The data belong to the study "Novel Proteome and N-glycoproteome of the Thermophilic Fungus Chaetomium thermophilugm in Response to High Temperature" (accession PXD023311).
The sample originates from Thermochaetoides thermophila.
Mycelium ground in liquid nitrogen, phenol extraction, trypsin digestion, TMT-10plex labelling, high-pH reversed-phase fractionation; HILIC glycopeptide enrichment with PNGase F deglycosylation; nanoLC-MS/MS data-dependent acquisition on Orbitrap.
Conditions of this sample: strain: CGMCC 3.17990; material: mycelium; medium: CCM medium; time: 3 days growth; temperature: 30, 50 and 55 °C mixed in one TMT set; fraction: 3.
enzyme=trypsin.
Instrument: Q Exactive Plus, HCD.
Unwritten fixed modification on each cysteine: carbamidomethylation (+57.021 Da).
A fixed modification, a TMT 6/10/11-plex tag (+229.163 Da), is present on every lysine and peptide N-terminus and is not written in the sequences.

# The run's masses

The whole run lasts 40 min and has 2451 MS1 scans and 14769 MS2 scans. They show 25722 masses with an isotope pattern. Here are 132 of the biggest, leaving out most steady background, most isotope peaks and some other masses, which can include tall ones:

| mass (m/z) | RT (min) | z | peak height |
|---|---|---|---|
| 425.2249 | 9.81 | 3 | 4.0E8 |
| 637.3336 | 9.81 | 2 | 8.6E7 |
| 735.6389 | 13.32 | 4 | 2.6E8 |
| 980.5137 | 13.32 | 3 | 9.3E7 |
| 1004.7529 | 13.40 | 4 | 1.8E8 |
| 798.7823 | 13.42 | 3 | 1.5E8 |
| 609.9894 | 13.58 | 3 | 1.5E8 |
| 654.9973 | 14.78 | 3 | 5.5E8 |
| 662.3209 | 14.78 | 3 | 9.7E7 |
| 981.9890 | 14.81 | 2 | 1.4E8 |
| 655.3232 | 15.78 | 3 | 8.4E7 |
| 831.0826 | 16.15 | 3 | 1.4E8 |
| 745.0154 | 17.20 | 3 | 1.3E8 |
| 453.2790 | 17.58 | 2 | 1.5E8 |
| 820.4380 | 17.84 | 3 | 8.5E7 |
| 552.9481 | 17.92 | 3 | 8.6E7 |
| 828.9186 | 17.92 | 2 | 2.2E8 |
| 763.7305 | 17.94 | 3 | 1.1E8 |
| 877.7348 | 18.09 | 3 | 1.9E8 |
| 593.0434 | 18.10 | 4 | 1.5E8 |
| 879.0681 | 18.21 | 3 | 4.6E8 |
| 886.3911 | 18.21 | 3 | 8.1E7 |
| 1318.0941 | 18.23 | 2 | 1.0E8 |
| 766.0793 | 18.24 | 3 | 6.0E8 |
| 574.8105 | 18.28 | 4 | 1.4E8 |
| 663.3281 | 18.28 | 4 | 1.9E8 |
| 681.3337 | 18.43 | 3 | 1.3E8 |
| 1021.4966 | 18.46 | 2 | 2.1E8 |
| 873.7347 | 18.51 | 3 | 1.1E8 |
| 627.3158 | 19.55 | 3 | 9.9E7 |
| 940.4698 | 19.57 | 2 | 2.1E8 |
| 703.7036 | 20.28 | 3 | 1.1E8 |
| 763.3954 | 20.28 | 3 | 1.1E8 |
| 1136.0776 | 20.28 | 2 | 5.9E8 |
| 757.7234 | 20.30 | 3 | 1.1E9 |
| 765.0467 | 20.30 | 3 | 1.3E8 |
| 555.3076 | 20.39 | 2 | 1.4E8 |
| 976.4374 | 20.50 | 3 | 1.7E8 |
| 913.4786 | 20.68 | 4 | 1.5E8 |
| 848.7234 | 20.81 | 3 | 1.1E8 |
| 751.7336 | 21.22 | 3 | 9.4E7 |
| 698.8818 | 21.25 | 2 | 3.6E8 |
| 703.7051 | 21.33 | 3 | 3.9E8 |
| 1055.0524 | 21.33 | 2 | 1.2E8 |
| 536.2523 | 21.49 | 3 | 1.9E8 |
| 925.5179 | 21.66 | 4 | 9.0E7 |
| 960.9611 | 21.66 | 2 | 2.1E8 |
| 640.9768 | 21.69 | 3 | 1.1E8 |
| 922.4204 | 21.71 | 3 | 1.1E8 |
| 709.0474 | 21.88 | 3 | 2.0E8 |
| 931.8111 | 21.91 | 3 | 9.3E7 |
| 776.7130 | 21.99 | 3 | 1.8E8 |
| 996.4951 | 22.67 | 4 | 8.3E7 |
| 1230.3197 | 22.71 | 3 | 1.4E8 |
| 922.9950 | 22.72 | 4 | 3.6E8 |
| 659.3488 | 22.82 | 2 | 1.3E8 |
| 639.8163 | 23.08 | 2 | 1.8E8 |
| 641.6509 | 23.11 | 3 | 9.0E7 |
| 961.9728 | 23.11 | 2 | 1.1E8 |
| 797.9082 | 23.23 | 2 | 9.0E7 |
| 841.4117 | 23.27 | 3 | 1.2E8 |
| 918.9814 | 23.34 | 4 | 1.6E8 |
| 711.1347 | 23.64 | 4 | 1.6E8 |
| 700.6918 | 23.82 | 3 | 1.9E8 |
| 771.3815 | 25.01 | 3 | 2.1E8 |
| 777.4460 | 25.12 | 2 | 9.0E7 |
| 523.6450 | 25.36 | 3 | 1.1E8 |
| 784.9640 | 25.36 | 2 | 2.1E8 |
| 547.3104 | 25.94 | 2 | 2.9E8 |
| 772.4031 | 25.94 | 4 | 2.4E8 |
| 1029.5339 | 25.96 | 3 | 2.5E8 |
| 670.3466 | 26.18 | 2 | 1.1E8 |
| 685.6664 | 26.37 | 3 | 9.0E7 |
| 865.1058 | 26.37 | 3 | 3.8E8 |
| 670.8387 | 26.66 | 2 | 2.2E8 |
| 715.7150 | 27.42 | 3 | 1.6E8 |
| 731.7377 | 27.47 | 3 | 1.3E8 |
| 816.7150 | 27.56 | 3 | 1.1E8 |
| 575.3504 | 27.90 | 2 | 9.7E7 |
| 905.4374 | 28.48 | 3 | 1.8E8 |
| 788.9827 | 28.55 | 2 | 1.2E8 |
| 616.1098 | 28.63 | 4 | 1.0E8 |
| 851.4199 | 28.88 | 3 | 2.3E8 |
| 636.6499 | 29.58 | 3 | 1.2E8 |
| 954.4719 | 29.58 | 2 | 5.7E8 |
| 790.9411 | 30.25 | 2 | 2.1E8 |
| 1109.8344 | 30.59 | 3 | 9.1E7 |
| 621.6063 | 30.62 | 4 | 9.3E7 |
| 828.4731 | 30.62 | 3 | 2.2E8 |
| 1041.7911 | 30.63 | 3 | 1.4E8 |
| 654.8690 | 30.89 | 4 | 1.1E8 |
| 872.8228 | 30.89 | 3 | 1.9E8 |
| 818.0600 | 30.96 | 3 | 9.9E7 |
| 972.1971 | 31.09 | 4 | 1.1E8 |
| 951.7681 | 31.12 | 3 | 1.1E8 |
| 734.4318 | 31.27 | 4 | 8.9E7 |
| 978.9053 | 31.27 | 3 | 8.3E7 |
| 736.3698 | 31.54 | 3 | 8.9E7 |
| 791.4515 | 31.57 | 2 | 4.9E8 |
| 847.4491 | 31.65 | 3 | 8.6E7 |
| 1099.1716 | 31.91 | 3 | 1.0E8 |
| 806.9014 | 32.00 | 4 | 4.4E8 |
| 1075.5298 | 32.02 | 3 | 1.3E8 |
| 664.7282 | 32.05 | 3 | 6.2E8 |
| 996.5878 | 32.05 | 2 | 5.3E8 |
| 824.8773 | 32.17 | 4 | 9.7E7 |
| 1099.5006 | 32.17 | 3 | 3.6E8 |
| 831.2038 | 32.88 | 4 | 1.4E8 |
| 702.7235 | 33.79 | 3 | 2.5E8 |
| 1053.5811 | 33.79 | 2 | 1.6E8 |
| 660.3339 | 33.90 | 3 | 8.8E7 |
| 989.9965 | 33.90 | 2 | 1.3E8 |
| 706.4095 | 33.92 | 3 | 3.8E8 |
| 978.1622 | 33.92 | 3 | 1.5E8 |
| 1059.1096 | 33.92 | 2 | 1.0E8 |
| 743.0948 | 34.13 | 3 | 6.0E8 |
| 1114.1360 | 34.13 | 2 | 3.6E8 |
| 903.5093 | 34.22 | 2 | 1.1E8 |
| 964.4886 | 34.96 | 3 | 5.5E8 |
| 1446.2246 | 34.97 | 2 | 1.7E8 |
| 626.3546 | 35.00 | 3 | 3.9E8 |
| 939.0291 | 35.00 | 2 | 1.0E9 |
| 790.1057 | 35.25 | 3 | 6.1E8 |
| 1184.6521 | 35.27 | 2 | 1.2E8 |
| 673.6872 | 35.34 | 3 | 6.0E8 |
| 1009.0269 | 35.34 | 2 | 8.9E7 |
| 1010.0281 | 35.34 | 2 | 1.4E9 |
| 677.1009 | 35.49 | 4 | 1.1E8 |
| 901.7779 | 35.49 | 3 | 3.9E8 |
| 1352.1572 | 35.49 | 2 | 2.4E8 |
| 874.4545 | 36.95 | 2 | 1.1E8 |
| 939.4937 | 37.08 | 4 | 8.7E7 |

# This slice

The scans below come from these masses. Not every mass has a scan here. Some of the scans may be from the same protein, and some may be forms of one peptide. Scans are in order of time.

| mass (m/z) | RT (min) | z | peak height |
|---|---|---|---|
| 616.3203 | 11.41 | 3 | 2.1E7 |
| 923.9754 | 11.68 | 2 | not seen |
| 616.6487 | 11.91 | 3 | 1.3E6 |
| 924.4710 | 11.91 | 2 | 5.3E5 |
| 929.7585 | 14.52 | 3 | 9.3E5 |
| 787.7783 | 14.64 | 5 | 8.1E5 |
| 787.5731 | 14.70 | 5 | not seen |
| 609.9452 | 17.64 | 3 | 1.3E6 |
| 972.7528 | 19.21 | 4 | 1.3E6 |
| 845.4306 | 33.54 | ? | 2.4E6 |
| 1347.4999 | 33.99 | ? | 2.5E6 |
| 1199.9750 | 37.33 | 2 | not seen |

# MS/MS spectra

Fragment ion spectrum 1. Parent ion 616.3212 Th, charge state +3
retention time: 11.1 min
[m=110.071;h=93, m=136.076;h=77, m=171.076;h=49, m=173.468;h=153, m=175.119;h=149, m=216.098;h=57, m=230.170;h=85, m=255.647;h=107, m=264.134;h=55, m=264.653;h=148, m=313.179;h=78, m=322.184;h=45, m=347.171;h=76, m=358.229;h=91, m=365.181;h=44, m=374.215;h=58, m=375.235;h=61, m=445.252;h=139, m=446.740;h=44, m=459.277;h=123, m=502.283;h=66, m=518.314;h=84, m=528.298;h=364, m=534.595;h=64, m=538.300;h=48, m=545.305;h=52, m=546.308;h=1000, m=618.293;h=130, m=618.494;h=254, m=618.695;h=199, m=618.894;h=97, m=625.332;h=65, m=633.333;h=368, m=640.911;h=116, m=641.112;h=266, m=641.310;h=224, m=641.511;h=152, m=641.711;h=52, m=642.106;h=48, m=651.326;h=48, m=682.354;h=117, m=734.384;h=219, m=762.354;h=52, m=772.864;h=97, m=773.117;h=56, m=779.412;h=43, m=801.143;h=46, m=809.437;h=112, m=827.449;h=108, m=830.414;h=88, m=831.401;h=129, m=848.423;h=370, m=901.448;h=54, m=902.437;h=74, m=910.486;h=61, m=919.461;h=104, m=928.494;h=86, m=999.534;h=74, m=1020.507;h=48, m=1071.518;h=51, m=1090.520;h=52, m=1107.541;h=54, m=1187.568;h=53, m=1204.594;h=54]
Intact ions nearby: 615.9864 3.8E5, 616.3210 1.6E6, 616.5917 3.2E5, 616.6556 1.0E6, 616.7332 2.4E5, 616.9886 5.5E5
Fragment annotation: 175.119 is y1; 374.215 is y3; 445.252 is y4; 633.333 is y6; 734.384 is y7; 848.423 is y8; 919.461 is y9; 1020.507 is y10; 1107.541 is y11; 1204.594 is y12; 651.326 is y13^2+; 358.229 is b1; 459.277 is b2; 546.308 is b3; 827.449 is b6; 928.494 is b7; 999.534 is b8; 830.414 is y8-18; 831.401 is y8-17; 901.448 is y9-18; 902.437 is y9-17; 1090.520 is y11-17; 1187.568 is y12-17; 528.298 is b3-18; 809.437 is b6-18; 910.486 is b7-18; 518.314 is a3; 216.098 is internal NT; 230.170 is tag ion
Top candidate: QTSPPSTANTSTAAQR (prob. 80%) or QTSPPSTANTTSAAQR (prob. 20%)
Two adjacent residues could be the other way round.
From: BHLH domain-containing protein (CTHT_0011280, G0S0U6, Chaetomium thermophilum), if the peptide is right

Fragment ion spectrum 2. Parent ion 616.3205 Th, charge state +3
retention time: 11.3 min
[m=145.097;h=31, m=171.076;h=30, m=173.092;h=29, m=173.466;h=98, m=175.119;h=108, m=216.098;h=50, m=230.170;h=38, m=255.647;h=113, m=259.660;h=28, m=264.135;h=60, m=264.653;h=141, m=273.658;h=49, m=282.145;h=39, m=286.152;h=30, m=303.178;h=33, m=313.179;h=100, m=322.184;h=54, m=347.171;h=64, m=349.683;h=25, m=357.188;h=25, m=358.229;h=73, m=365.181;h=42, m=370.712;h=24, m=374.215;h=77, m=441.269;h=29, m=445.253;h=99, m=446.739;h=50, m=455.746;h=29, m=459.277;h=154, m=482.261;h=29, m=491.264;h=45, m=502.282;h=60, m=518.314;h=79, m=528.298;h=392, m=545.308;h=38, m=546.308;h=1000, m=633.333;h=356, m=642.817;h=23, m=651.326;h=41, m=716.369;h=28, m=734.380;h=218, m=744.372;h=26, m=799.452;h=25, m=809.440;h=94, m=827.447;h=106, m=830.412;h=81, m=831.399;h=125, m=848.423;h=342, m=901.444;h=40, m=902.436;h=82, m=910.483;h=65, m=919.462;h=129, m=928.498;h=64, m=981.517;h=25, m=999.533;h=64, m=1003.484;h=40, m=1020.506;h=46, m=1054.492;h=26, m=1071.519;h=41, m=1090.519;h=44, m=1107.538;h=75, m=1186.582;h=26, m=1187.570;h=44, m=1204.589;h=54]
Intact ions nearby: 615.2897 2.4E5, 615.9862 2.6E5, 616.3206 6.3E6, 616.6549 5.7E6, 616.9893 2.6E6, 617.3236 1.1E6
Fragment annotation: 175.119 is y1; 303.178 is y2; 374.215 is y3; 445.253 is y4; 633.333 is y6; 734.380 is y7; 848.423 is y8; 919.462 is y9; 1020.506 is y10; 1107.538 is y11; 1204.589 is y12; 651.326 is y13^2+; 358.229 is b1; 459.277 is b2; 546.308 is b3; 827.447 is b6; 928.498 is b7; 999.533 is b8; 286.152 is y2-17; 357.188 is y3-17; 716.369 is y7-18; 830.412 is y8-18; 831.399 is y8-17; 901.444 is y9-18; 902.436 is y9-17; 1003.484 is y10-17; 1090.519 is y11-17; 1186.582 is y12-18; 1187.570 is y12-17; 642.817 is y13-17^2+; 441.269 is b2-18; 528.298 is b3-18; 809.440 is b6-18; 910.483 is b7-18; 981.517 is b8-18; 518.314 is a3; 799.452 is a6; 145.097 is internal TA-28; 173.092 is internal TA; 216.098 is internal NT; 264.135 is internal SPP-18; 282.145 is internal SPP; 230.170 is tag ion
Top candidate: QTSPPSTANTSTAAQR (prob. 55%) or QTSPPSTANTTSAAQR (prob. 45%)
Two adjacent residues could be the other way round.
From: BHLH domain-containing protein (CTHT_0011280, G0S0U6, Chaetomium thermophilum), if the peptide is right

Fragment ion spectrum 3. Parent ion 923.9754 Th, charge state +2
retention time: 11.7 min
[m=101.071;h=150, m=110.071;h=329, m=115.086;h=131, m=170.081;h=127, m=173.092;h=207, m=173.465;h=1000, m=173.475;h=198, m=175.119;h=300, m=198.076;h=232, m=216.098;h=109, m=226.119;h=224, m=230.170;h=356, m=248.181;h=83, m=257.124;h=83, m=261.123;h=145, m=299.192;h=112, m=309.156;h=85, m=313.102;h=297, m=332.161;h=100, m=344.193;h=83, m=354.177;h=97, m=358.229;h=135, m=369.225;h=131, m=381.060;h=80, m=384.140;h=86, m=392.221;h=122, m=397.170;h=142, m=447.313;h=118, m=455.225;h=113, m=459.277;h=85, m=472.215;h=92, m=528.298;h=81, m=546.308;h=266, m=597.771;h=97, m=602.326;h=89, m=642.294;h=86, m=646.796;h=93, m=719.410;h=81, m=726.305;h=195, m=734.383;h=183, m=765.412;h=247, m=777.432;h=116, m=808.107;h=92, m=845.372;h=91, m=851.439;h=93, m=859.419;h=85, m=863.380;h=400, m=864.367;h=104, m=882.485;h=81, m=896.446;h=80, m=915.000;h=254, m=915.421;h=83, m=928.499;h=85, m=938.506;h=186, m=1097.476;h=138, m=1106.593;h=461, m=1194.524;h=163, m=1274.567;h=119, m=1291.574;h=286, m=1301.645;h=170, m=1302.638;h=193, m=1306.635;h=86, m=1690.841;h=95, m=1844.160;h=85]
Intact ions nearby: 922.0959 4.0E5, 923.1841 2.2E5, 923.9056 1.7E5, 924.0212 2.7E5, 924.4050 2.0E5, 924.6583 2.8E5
Fragment annotation: 175.119 is y1; 734.383 is y7; 358.229 is b1; 459.277 is b2; 546.308 is b3; 928.499 is b7; 1301.645 is b11; 528.298 is b3-18; 101.071 is imm Q; 230.170 is tag ion; 1302.638 is b11 isotope
Top candidate: QTSPPSTANTSTAAQR (prob. 90%)
From: BHLH domain-containing protein (CTHT_0011280, G0S0U6, Chaetomium thermophilum)

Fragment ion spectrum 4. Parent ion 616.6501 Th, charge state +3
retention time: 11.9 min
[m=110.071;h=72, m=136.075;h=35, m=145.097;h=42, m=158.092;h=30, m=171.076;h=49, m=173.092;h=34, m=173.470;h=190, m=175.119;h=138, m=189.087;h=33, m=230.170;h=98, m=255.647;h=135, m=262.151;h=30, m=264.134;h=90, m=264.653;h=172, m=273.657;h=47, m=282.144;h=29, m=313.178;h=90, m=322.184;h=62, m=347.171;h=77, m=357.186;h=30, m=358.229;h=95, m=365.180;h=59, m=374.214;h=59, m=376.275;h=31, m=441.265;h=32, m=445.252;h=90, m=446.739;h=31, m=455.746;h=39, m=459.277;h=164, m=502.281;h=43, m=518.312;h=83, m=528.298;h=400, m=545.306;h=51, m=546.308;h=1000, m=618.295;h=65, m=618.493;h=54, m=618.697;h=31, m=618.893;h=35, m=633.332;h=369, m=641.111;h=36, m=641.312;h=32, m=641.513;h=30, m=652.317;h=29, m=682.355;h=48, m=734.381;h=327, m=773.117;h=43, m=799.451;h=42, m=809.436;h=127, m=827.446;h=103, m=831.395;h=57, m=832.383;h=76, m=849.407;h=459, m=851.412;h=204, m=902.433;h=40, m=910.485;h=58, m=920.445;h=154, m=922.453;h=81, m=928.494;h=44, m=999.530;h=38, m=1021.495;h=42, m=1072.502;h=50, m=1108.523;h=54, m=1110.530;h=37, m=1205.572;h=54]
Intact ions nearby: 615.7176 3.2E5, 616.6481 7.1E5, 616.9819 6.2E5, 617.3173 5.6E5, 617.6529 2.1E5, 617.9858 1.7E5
Fragment annotation: 175.119 is y1; 374.214 is y3; 445.252 is y4; 633.332 is y6; 734.381 is y7; 849.407 is y8; 920.445 is y9; 1021.495 is y10; 1108.523 is y11; 1205.572 is y12; 358.229 is b1; 459.277 is b2; 546.308 is b3; 827.446 is b6; 928.494 is b7; 999.530 is b8; 158.092 is y1-17; 357.186 is y3-17; 831.395 is y8-18; 832.383 is y8-17; 902.433 is y9-18; 441.265 is b2-18; 528.298 is b3-18; 809.436 is b6-18; 910.485 is b7-18; 518.312 is a3; 799.451 is a6; 145.097 is internal TA-28; 171.076 is internal TS-18; 173.092 is internal TA; 189.087 is internal TS; 264.134 is internal SPP-18; 282.144 is internal SPP; 230.170 is tag ion
Top candidate: QTSPPSTAN[Deamidated]TTSAAQR (prob. 35%) or QTSPPSTAN[Deamidated]TSTAAQR (prob. 35%)
Two adjacent residues could be the other way round.

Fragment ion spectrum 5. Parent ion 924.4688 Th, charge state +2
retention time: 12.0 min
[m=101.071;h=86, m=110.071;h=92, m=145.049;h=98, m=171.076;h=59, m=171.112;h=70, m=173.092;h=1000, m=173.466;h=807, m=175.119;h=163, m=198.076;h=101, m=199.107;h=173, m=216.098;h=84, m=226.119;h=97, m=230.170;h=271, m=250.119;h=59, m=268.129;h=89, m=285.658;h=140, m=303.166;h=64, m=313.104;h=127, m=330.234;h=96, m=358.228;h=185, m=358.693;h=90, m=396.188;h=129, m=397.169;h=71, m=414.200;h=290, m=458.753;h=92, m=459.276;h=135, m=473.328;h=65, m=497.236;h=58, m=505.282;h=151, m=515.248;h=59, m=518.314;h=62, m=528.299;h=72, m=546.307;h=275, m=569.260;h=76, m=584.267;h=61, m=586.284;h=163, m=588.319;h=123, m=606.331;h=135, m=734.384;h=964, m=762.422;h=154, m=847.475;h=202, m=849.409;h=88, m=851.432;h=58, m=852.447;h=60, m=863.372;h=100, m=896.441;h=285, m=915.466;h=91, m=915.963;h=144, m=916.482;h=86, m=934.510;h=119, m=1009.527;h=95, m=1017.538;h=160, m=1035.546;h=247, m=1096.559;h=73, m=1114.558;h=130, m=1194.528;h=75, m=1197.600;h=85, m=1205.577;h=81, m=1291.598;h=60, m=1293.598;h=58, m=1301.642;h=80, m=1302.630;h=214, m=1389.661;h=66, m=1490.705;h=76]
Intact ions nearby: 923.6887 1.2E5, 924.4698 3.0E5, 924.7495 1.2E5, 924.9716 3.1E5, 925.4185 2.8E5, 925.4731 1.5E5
Compared with scan 3, the neutral mass is about 0.99 Da heavier. Shared peaks include that scan's b1, b2, b3, y1 and y7. Moved by the same mass: scan 3's b11 to 1302.630.
Fragment annotation: 175.119 is y1; 734.384 is y7; 849.409 is y8; 1205.577 is y12; 1389.661 is y14; 1490.705 is y15; 358.228 is b1; 459.276 is b2; 546.307 is b3; 1114.558 is b9; 1302.630 is b11; 528.299 is b3-18; 1197.600 is b10-18; 330.234 is a1; 518.314 is a3; 915.466 is prec-18^2+; 915.963 is prec-17^2+; 569.260 is internal PPSTAN[Deamidated]; 101.071 is imm Q; 230.170 is tag ion
Top candidate: QTSPPSTAN[Deamidated]TSTAAQR (prob. 90%) or QTSPPSTANTSTAAQ[Deamidated]R (prob. 5%)
The site of the modification is ambiguous.
From: BHLH domain-containing protein (CTHT_0011280, G0S0U6, Chaetomium thermophilum)

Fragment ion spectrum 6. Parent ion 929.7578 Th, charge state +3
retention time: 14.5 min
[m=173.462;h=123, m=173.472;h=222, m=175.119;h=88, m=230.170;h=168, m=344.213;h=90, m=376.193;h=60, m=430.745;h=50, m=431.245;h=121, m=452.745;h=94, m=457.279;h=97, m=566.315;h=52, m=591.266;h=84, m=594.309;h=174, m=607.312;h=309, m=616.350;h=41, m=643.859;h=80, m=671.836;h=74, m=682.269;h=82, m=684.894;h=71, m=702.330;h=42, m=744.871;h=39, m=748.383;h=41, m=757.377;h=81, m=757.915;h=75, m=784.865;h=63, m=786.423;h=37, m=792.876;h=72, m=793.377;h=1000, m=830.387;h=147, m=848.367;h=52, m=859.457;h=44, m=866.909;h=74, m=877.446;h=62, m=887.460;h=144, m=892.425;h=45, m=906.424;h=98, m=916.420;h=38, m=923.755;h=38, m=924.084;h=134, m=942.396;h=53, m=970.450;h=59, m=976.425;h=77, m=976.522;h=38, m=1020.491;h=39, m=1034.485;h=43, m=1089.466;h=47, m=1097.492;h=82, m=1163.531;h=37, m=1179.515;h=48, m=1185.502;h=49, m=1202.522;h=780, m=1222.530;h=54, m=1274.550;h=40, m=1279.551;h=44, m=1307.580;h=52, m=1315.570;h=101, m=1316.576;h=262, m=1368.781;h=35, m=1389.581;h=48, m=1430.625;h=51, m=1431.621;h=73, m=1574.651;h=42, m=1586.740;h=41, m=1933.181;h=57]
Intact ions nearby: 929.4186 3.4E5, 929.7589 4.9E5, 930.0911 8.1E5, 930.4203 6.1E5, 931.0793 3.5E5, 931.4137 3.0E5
Fragment annotation: 175.119 is y1; 591.266 is y4; 848.367 is y6; 976.425 is y7; 1202.522 is y9; 1574.651 is y12; 942.396 is y15^2+; 1097.492 is y18^2+; 1222.530 is y20^2+; 344.213 is b1; 431.245 is b2; 594.309 is b3; 748.383 is b5; 452.745 is b6^2+; 607.312 is b9^2+; 671.836 is b10^2+; 793.377 is b12^2+; 906.424 is b14^2+; 970.450 is b15^2+; 1034.485 is b16^2+; 1185.502 is y9-17; 887.460 is b6-17; 784.865 is b12-17^2+; 566.315 is a3; 923.755 is prec-18^3+; 924.084 is prec-17^3+; 682.269 is internal PPDEQD; 230.170 is tag ion
Top candidate: NSYPGRPPDEQDPEQQEQCQR (prob. 99%)
From: Uncharacterized protein (CTHT_0032730, G0S596, Chaetomium thermophilum)

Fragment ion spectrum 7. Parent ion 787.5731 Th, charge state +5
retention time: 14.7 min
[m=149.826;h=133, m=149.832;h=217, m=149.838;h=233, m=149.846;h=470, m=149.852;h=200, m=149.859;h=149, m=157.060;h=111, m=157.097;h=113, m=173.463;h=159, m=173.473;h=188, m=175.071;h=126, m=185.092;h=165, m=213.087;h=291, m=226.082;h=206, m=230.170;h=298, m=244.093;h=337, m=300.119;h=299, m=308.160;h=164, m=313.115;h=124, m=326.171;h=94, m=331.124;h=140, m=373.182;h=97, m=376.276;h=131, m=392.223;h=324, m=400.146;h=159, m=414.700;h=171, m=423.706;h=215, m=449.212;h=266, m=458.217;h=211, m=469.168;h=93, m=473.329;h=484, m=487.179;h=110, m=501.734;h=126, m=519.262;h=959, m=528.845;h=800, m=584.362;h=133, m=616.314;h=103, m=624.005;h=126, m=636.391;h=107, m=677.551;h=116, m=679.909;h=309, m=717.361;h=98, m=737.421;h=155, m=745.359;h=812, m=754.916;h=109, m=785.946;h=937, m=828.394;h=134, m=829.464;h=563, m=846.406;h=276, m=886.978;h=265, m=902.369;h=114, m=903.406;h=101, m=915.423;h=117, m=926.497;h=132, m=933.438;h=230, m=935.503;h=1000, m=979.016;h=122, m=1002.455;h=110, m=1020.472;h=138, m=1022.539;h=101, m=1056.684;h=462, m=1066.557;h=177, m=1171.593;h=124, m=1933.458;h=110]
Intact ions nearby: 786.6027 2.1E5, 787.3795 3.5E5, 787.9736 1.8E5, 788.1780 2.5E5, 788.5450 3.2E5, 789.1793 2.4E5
Fragment annotation: 376.276 is y1; 473.329 is y2; 1056.684 is y5; 528.845 is y5^2+; 636.391 is y7^2+; 679.909 is y8^2+; 737.421 is y9^2+; 785.946 is y10^2+; 829.464 is y11^2+; 886.978 is y12^2+; 935.503 is y13^2+; 624.005 is y13^3+; 979.016 is y14^2+; 1022.539 is y15^2+; 519.262 is b3; 616.314 is b4; 745.359 is b5; 846.406 is b6; 933.438 is b7; 1020.472 is b8; 584.362 is y6-17^2+; 926.497 is y13-18^2+; 828.394 is b6-18; 915.423 is b7-18; 1002.455 is b8-18; 717.361 is a5; 157.060 is internal SS-18; 157.097 is internal SP-28; 175.071 is internal SS; 185.092 is internal SP; 213.087 is internal DP; 300.119 is internal SDP; 230.170 is tag ion
Top candidate: SSDPETSSSSSSSSSSSSSSPDSPDSSQPEKPK (prob. 99%)
From: Uncharacterized protein (CTHT_0032730, G0S596, Chaetomium thermophilum)

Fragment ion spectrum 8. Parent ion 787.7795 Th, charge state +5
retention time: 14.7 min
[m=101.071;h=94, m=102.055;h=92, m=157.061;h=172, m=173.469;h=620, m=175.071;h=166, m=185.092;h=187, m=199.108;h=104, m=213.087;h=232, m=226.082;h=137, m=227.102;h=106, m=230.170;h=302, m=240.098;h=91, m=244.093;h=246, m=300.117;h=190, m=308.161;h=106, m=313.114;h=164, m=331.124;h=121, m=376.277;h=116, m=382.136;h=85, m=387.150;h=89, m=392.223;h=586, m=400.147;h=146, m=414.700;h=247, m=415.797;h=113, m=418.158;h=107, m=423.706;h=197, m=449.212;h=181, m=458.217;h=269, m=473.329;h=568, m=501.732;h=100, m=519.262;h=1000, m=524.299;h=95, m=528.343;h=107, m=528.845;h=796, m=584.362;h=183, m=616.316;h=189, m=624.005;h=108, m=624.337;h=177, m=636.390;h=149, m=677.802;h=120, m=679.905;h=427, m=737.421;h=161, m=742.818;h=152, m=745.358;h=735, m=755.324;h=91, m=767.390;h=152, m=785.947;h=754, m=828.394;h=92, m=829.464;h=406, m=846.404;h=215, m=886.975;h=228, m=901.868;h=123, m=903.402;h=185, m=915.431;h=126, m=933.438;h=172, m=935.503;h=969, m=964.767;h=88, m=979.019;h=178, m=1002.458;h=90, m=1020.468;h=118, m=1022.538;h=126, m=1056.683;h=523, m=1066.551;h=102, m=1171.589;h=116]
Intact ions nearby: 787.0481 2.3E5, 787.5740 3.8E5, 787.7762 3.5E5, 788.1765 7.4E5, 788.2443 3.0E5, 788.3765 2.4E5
Fragment annotation: 376.277 is y1; 473.329 is y2; 415.797 is y3^2+; 1056.683 is y5; 528.845 is y5^2+; 636.390 is y7^2+; 679.905 is y8^2+; 737.421 is y9^2+; 785.947 is y10^2+; 524.299 is y10^3+; 829.464 is y11^2+; 886.975 is y12^2+; 935.503 is y13^2+; 624.005 is y13^3+; 979.019 is y14^2+; 1022.538 is y15^2+; 519.262 is b3; 616.316 is b4; 745.358 is b5; 846.404 is b6; 933.438 is b7; 1020.468 is b8; 584.362 is y6-17^2+; 828.394 is b6-18; 915.431 is b7-18; 1002.458 is b8-18; 157.061 is internal SS-18; 175.071 is internal SS; 185.092 is internal SP; 199.108 is internal PE-28; 213.087 is internal DP; 227.102 is internal PE; 300.117 is internal SDP; 387.150 is internal SSPD; 418.158 is internal DSSQ; 101.071 is imm Q; 102.055 is imm E; 230.170 is tag ion; 624.337 is y13^3+ isotope
Top candidate: SSDPETSSSSSSSSSSSSSSPDSPDSSQPEKPK with an M+1 precursor (prob. 99%)
From: Uncharacterized protein (CTHT_0032730, G0S596, Chaetomium thermophilum)

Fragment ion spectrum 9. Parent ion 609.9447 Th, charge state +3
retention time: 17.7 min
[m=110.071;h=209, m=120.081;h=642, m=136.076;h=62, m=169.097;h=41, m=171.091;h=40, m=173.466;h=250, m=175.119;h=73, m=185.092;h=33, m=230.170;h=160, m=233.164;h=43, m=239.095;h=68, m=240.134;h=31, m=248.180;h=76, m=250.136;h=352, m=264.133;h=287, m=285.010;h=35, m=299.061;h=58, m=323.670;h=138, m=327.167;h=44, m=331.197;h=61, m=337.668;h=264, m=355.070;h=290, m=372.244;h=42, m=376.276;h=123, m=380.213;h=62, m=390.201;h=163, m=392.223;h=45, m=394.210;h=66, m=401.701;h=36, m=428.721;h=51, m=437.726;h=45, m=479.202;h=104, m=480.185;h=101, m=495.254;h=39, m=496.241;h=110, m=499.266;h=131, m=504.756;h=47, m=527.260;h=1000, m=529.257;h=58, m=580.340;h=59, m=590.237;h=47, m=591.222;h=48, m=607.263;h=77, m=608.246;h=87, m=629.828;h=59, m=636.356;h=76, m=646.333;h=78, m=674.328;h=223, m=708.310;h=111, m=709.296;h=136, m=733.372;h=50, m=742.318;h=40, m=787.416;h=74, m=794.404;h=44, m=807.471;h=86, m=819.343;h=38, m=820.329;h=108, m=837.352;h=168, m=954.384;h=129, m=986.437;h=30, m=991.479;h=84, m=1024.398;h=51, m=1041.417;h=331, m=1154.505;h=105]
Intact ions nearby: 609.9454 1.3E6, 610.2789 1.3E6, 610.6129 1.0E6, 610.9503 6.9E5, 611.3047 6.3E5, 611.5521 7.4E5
Fragment annotation: no assignments
Top candidate: not identified

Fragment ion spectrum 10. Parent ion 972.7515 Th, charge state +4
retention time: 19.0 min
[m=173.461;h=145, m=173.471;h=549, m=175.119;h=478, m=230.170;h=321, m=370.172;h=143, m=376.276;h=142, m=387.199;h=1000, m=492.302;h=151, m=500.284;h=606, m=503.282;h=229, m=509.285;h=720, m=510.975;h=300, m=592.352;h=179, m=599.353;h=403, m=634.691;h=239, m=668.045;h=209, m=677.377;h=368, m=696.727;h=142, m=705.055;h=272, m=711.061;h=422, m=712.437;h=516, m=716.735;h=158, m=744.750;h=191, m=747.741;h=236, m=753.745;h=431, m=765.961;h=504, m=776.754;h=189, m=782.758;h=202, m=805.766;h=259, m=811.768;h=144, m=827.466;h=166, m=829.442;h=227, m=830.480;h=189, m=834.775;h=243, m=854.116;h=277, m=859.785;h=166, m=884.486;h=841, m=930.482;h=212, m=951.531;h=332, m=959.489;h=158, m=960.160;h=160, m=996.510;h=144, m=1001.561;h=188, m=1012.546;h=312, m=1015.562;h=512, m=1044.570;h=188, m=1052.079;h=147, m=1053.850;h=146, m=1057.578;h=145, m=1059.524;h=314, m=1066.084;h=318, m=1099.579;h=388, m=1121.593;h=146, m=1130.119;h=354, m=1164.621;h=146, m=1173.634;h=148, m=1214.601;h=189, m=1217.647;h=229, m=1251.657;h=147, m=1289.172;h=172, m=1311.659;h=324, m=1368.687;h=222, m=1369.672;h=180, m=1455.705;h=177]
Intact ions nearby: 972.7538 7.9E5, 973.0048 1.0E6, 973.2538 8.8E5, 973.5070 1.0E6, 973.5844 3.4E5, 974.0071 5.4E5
Fragment annotation: 175.119 is y1; 387.199 is y3; 500.284 is y4; 599.353 is y5; 712.437 is y6; 827.466 is y7; 884.486 is y8; 1012.546 is y9; 1099.579 is y10; 1214.601 is y11; 1311.659 is y12; 1368.687 is y13; 1455.705 is y14; 765.961 is b8^2+; 510.975 is b8^3+; 830.480 is b9^2+; 951.531 is b11^2+; 634.691 is b11^3+; 1015.562 is b12^2+; 677.377 is b12^3+; 1066.084 is b13^2+; 711.061 is b13^3+; 1130.119 is b14^2+; 753.745 is b14^3+; 1173.634 is b15^2+; 782.758 is b15^3+; 811.768 is b16^3+; 1289.172 is b18^2+; 859.785 is b18^3+; 930.482 is b20^3+; 959.489 is b21^3+; 1059.524 is b24^3+; 370.172 is y3-17; 1057.578 is b13-17^2+; 1121.593 is b14-17^2+; 1164.621 is b15-18^2+; 1251.657 is b17-18^2+; 230.170 is tag ion
Top candidate: SAPSKKEDEQNQTQSSSGPDSQGDIVLPDR (prob. 99%)
From: Uncharacterized protein (CTHT_0073620, G0SHW6, Chaetomium thermophilum)

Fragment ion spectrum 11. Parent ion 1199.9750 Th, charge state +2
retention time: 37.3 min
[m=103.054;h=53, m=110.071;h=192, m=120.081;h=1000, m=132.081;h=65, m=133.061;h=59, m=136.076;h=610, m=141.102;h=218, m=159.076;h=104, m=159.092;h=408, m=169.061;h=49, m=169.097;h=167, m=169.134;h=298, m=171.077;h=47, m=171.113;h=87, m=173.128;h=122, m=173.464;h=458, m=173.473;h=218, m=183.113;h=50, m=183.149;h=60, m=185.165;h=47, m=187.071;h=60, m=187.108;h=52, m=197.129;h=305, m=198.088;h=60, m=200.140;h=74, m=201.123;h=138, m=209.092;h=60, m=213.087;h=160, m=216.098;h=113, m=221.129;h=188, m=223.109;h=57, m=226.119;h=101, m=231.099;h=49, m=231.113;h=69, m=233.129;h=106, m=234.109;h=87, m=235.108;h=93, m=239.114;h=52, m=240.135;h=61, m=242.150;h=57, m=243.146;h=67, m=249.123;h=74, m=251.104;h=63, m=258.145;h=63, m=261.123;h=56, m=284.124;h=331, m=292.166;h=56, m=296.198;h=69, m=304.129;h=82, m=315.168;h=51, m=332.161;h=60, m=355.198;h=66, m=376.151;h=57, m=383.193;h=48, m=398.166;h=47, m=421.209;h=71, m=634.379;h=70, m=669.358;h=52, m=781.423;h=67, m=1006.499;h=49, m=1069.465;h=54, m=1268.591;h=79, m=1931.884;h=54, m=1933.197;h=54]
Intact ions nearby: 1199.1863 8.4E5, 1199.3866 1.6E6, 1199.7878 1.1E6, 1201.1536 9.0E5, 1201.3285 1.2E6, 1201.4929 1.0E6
Fragment annotation: no assignments
Top candidate: not identified

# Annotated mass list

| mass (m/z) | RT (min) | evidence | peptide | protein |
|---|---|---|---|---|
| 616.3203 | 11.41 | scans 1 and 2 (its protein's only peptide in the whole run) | QTSPPSTANTSTAAQR (uncertain) | BHLH domain-containing protein (G0S0U6), if the peptide is right (rests on one peptide) |
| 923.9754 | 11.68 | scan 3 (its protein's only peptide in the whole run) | QTSPPSTANTSTAAQR | BHLH domain-containing protein (G0S0U6) (rests on one peptide) |
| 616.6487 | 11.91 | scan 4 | QTSPPSTAN[Deamidated]TTSAAQR (only a guess) | - |
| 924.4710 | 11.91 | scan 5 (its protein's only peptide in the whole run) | QTSPPSTAN[Deamidated]TSTAAQR (site uncertain) | BHLH domain-containing protein (G0S0U6) (rests on one peptide) |
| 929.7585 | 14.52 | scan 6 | NSYPGRPPDEQDPEQQEQCQR | Uncharacterized protein (G0S596) |
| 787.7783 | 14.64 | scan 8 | SSDPETSSSSSSSSSSSSSSPDSPDSSQPEKPK with an M+1 precursor | Uncharacterized protein (G0S596) |
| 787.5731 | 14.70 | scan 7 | SSDPETSSSSSSSSSSSSSSPDSPDSSQPEKPK | Uncharacterized protein (G0S596) |
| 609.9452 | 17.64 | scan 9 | no label | - |
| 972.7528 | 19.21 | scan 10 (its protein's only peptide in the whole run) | SAPSKKEDEQNQTQSSSGPDSQGDIVLPDR | Uncharacterized protein (G0SHW6) (rests on one peptide) |
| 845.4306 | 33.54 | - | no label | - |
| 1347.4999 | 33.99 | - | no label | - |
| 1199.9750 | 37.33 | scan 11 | no label | - |

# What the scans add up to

- Scans 6, 7 and 8: 2 peptides of Uncharacterized protein (CTHT_0032730, G0S596, Chaetomium thermophilum). These scans cover residues 40-72 and 296-316 of its 565 residues.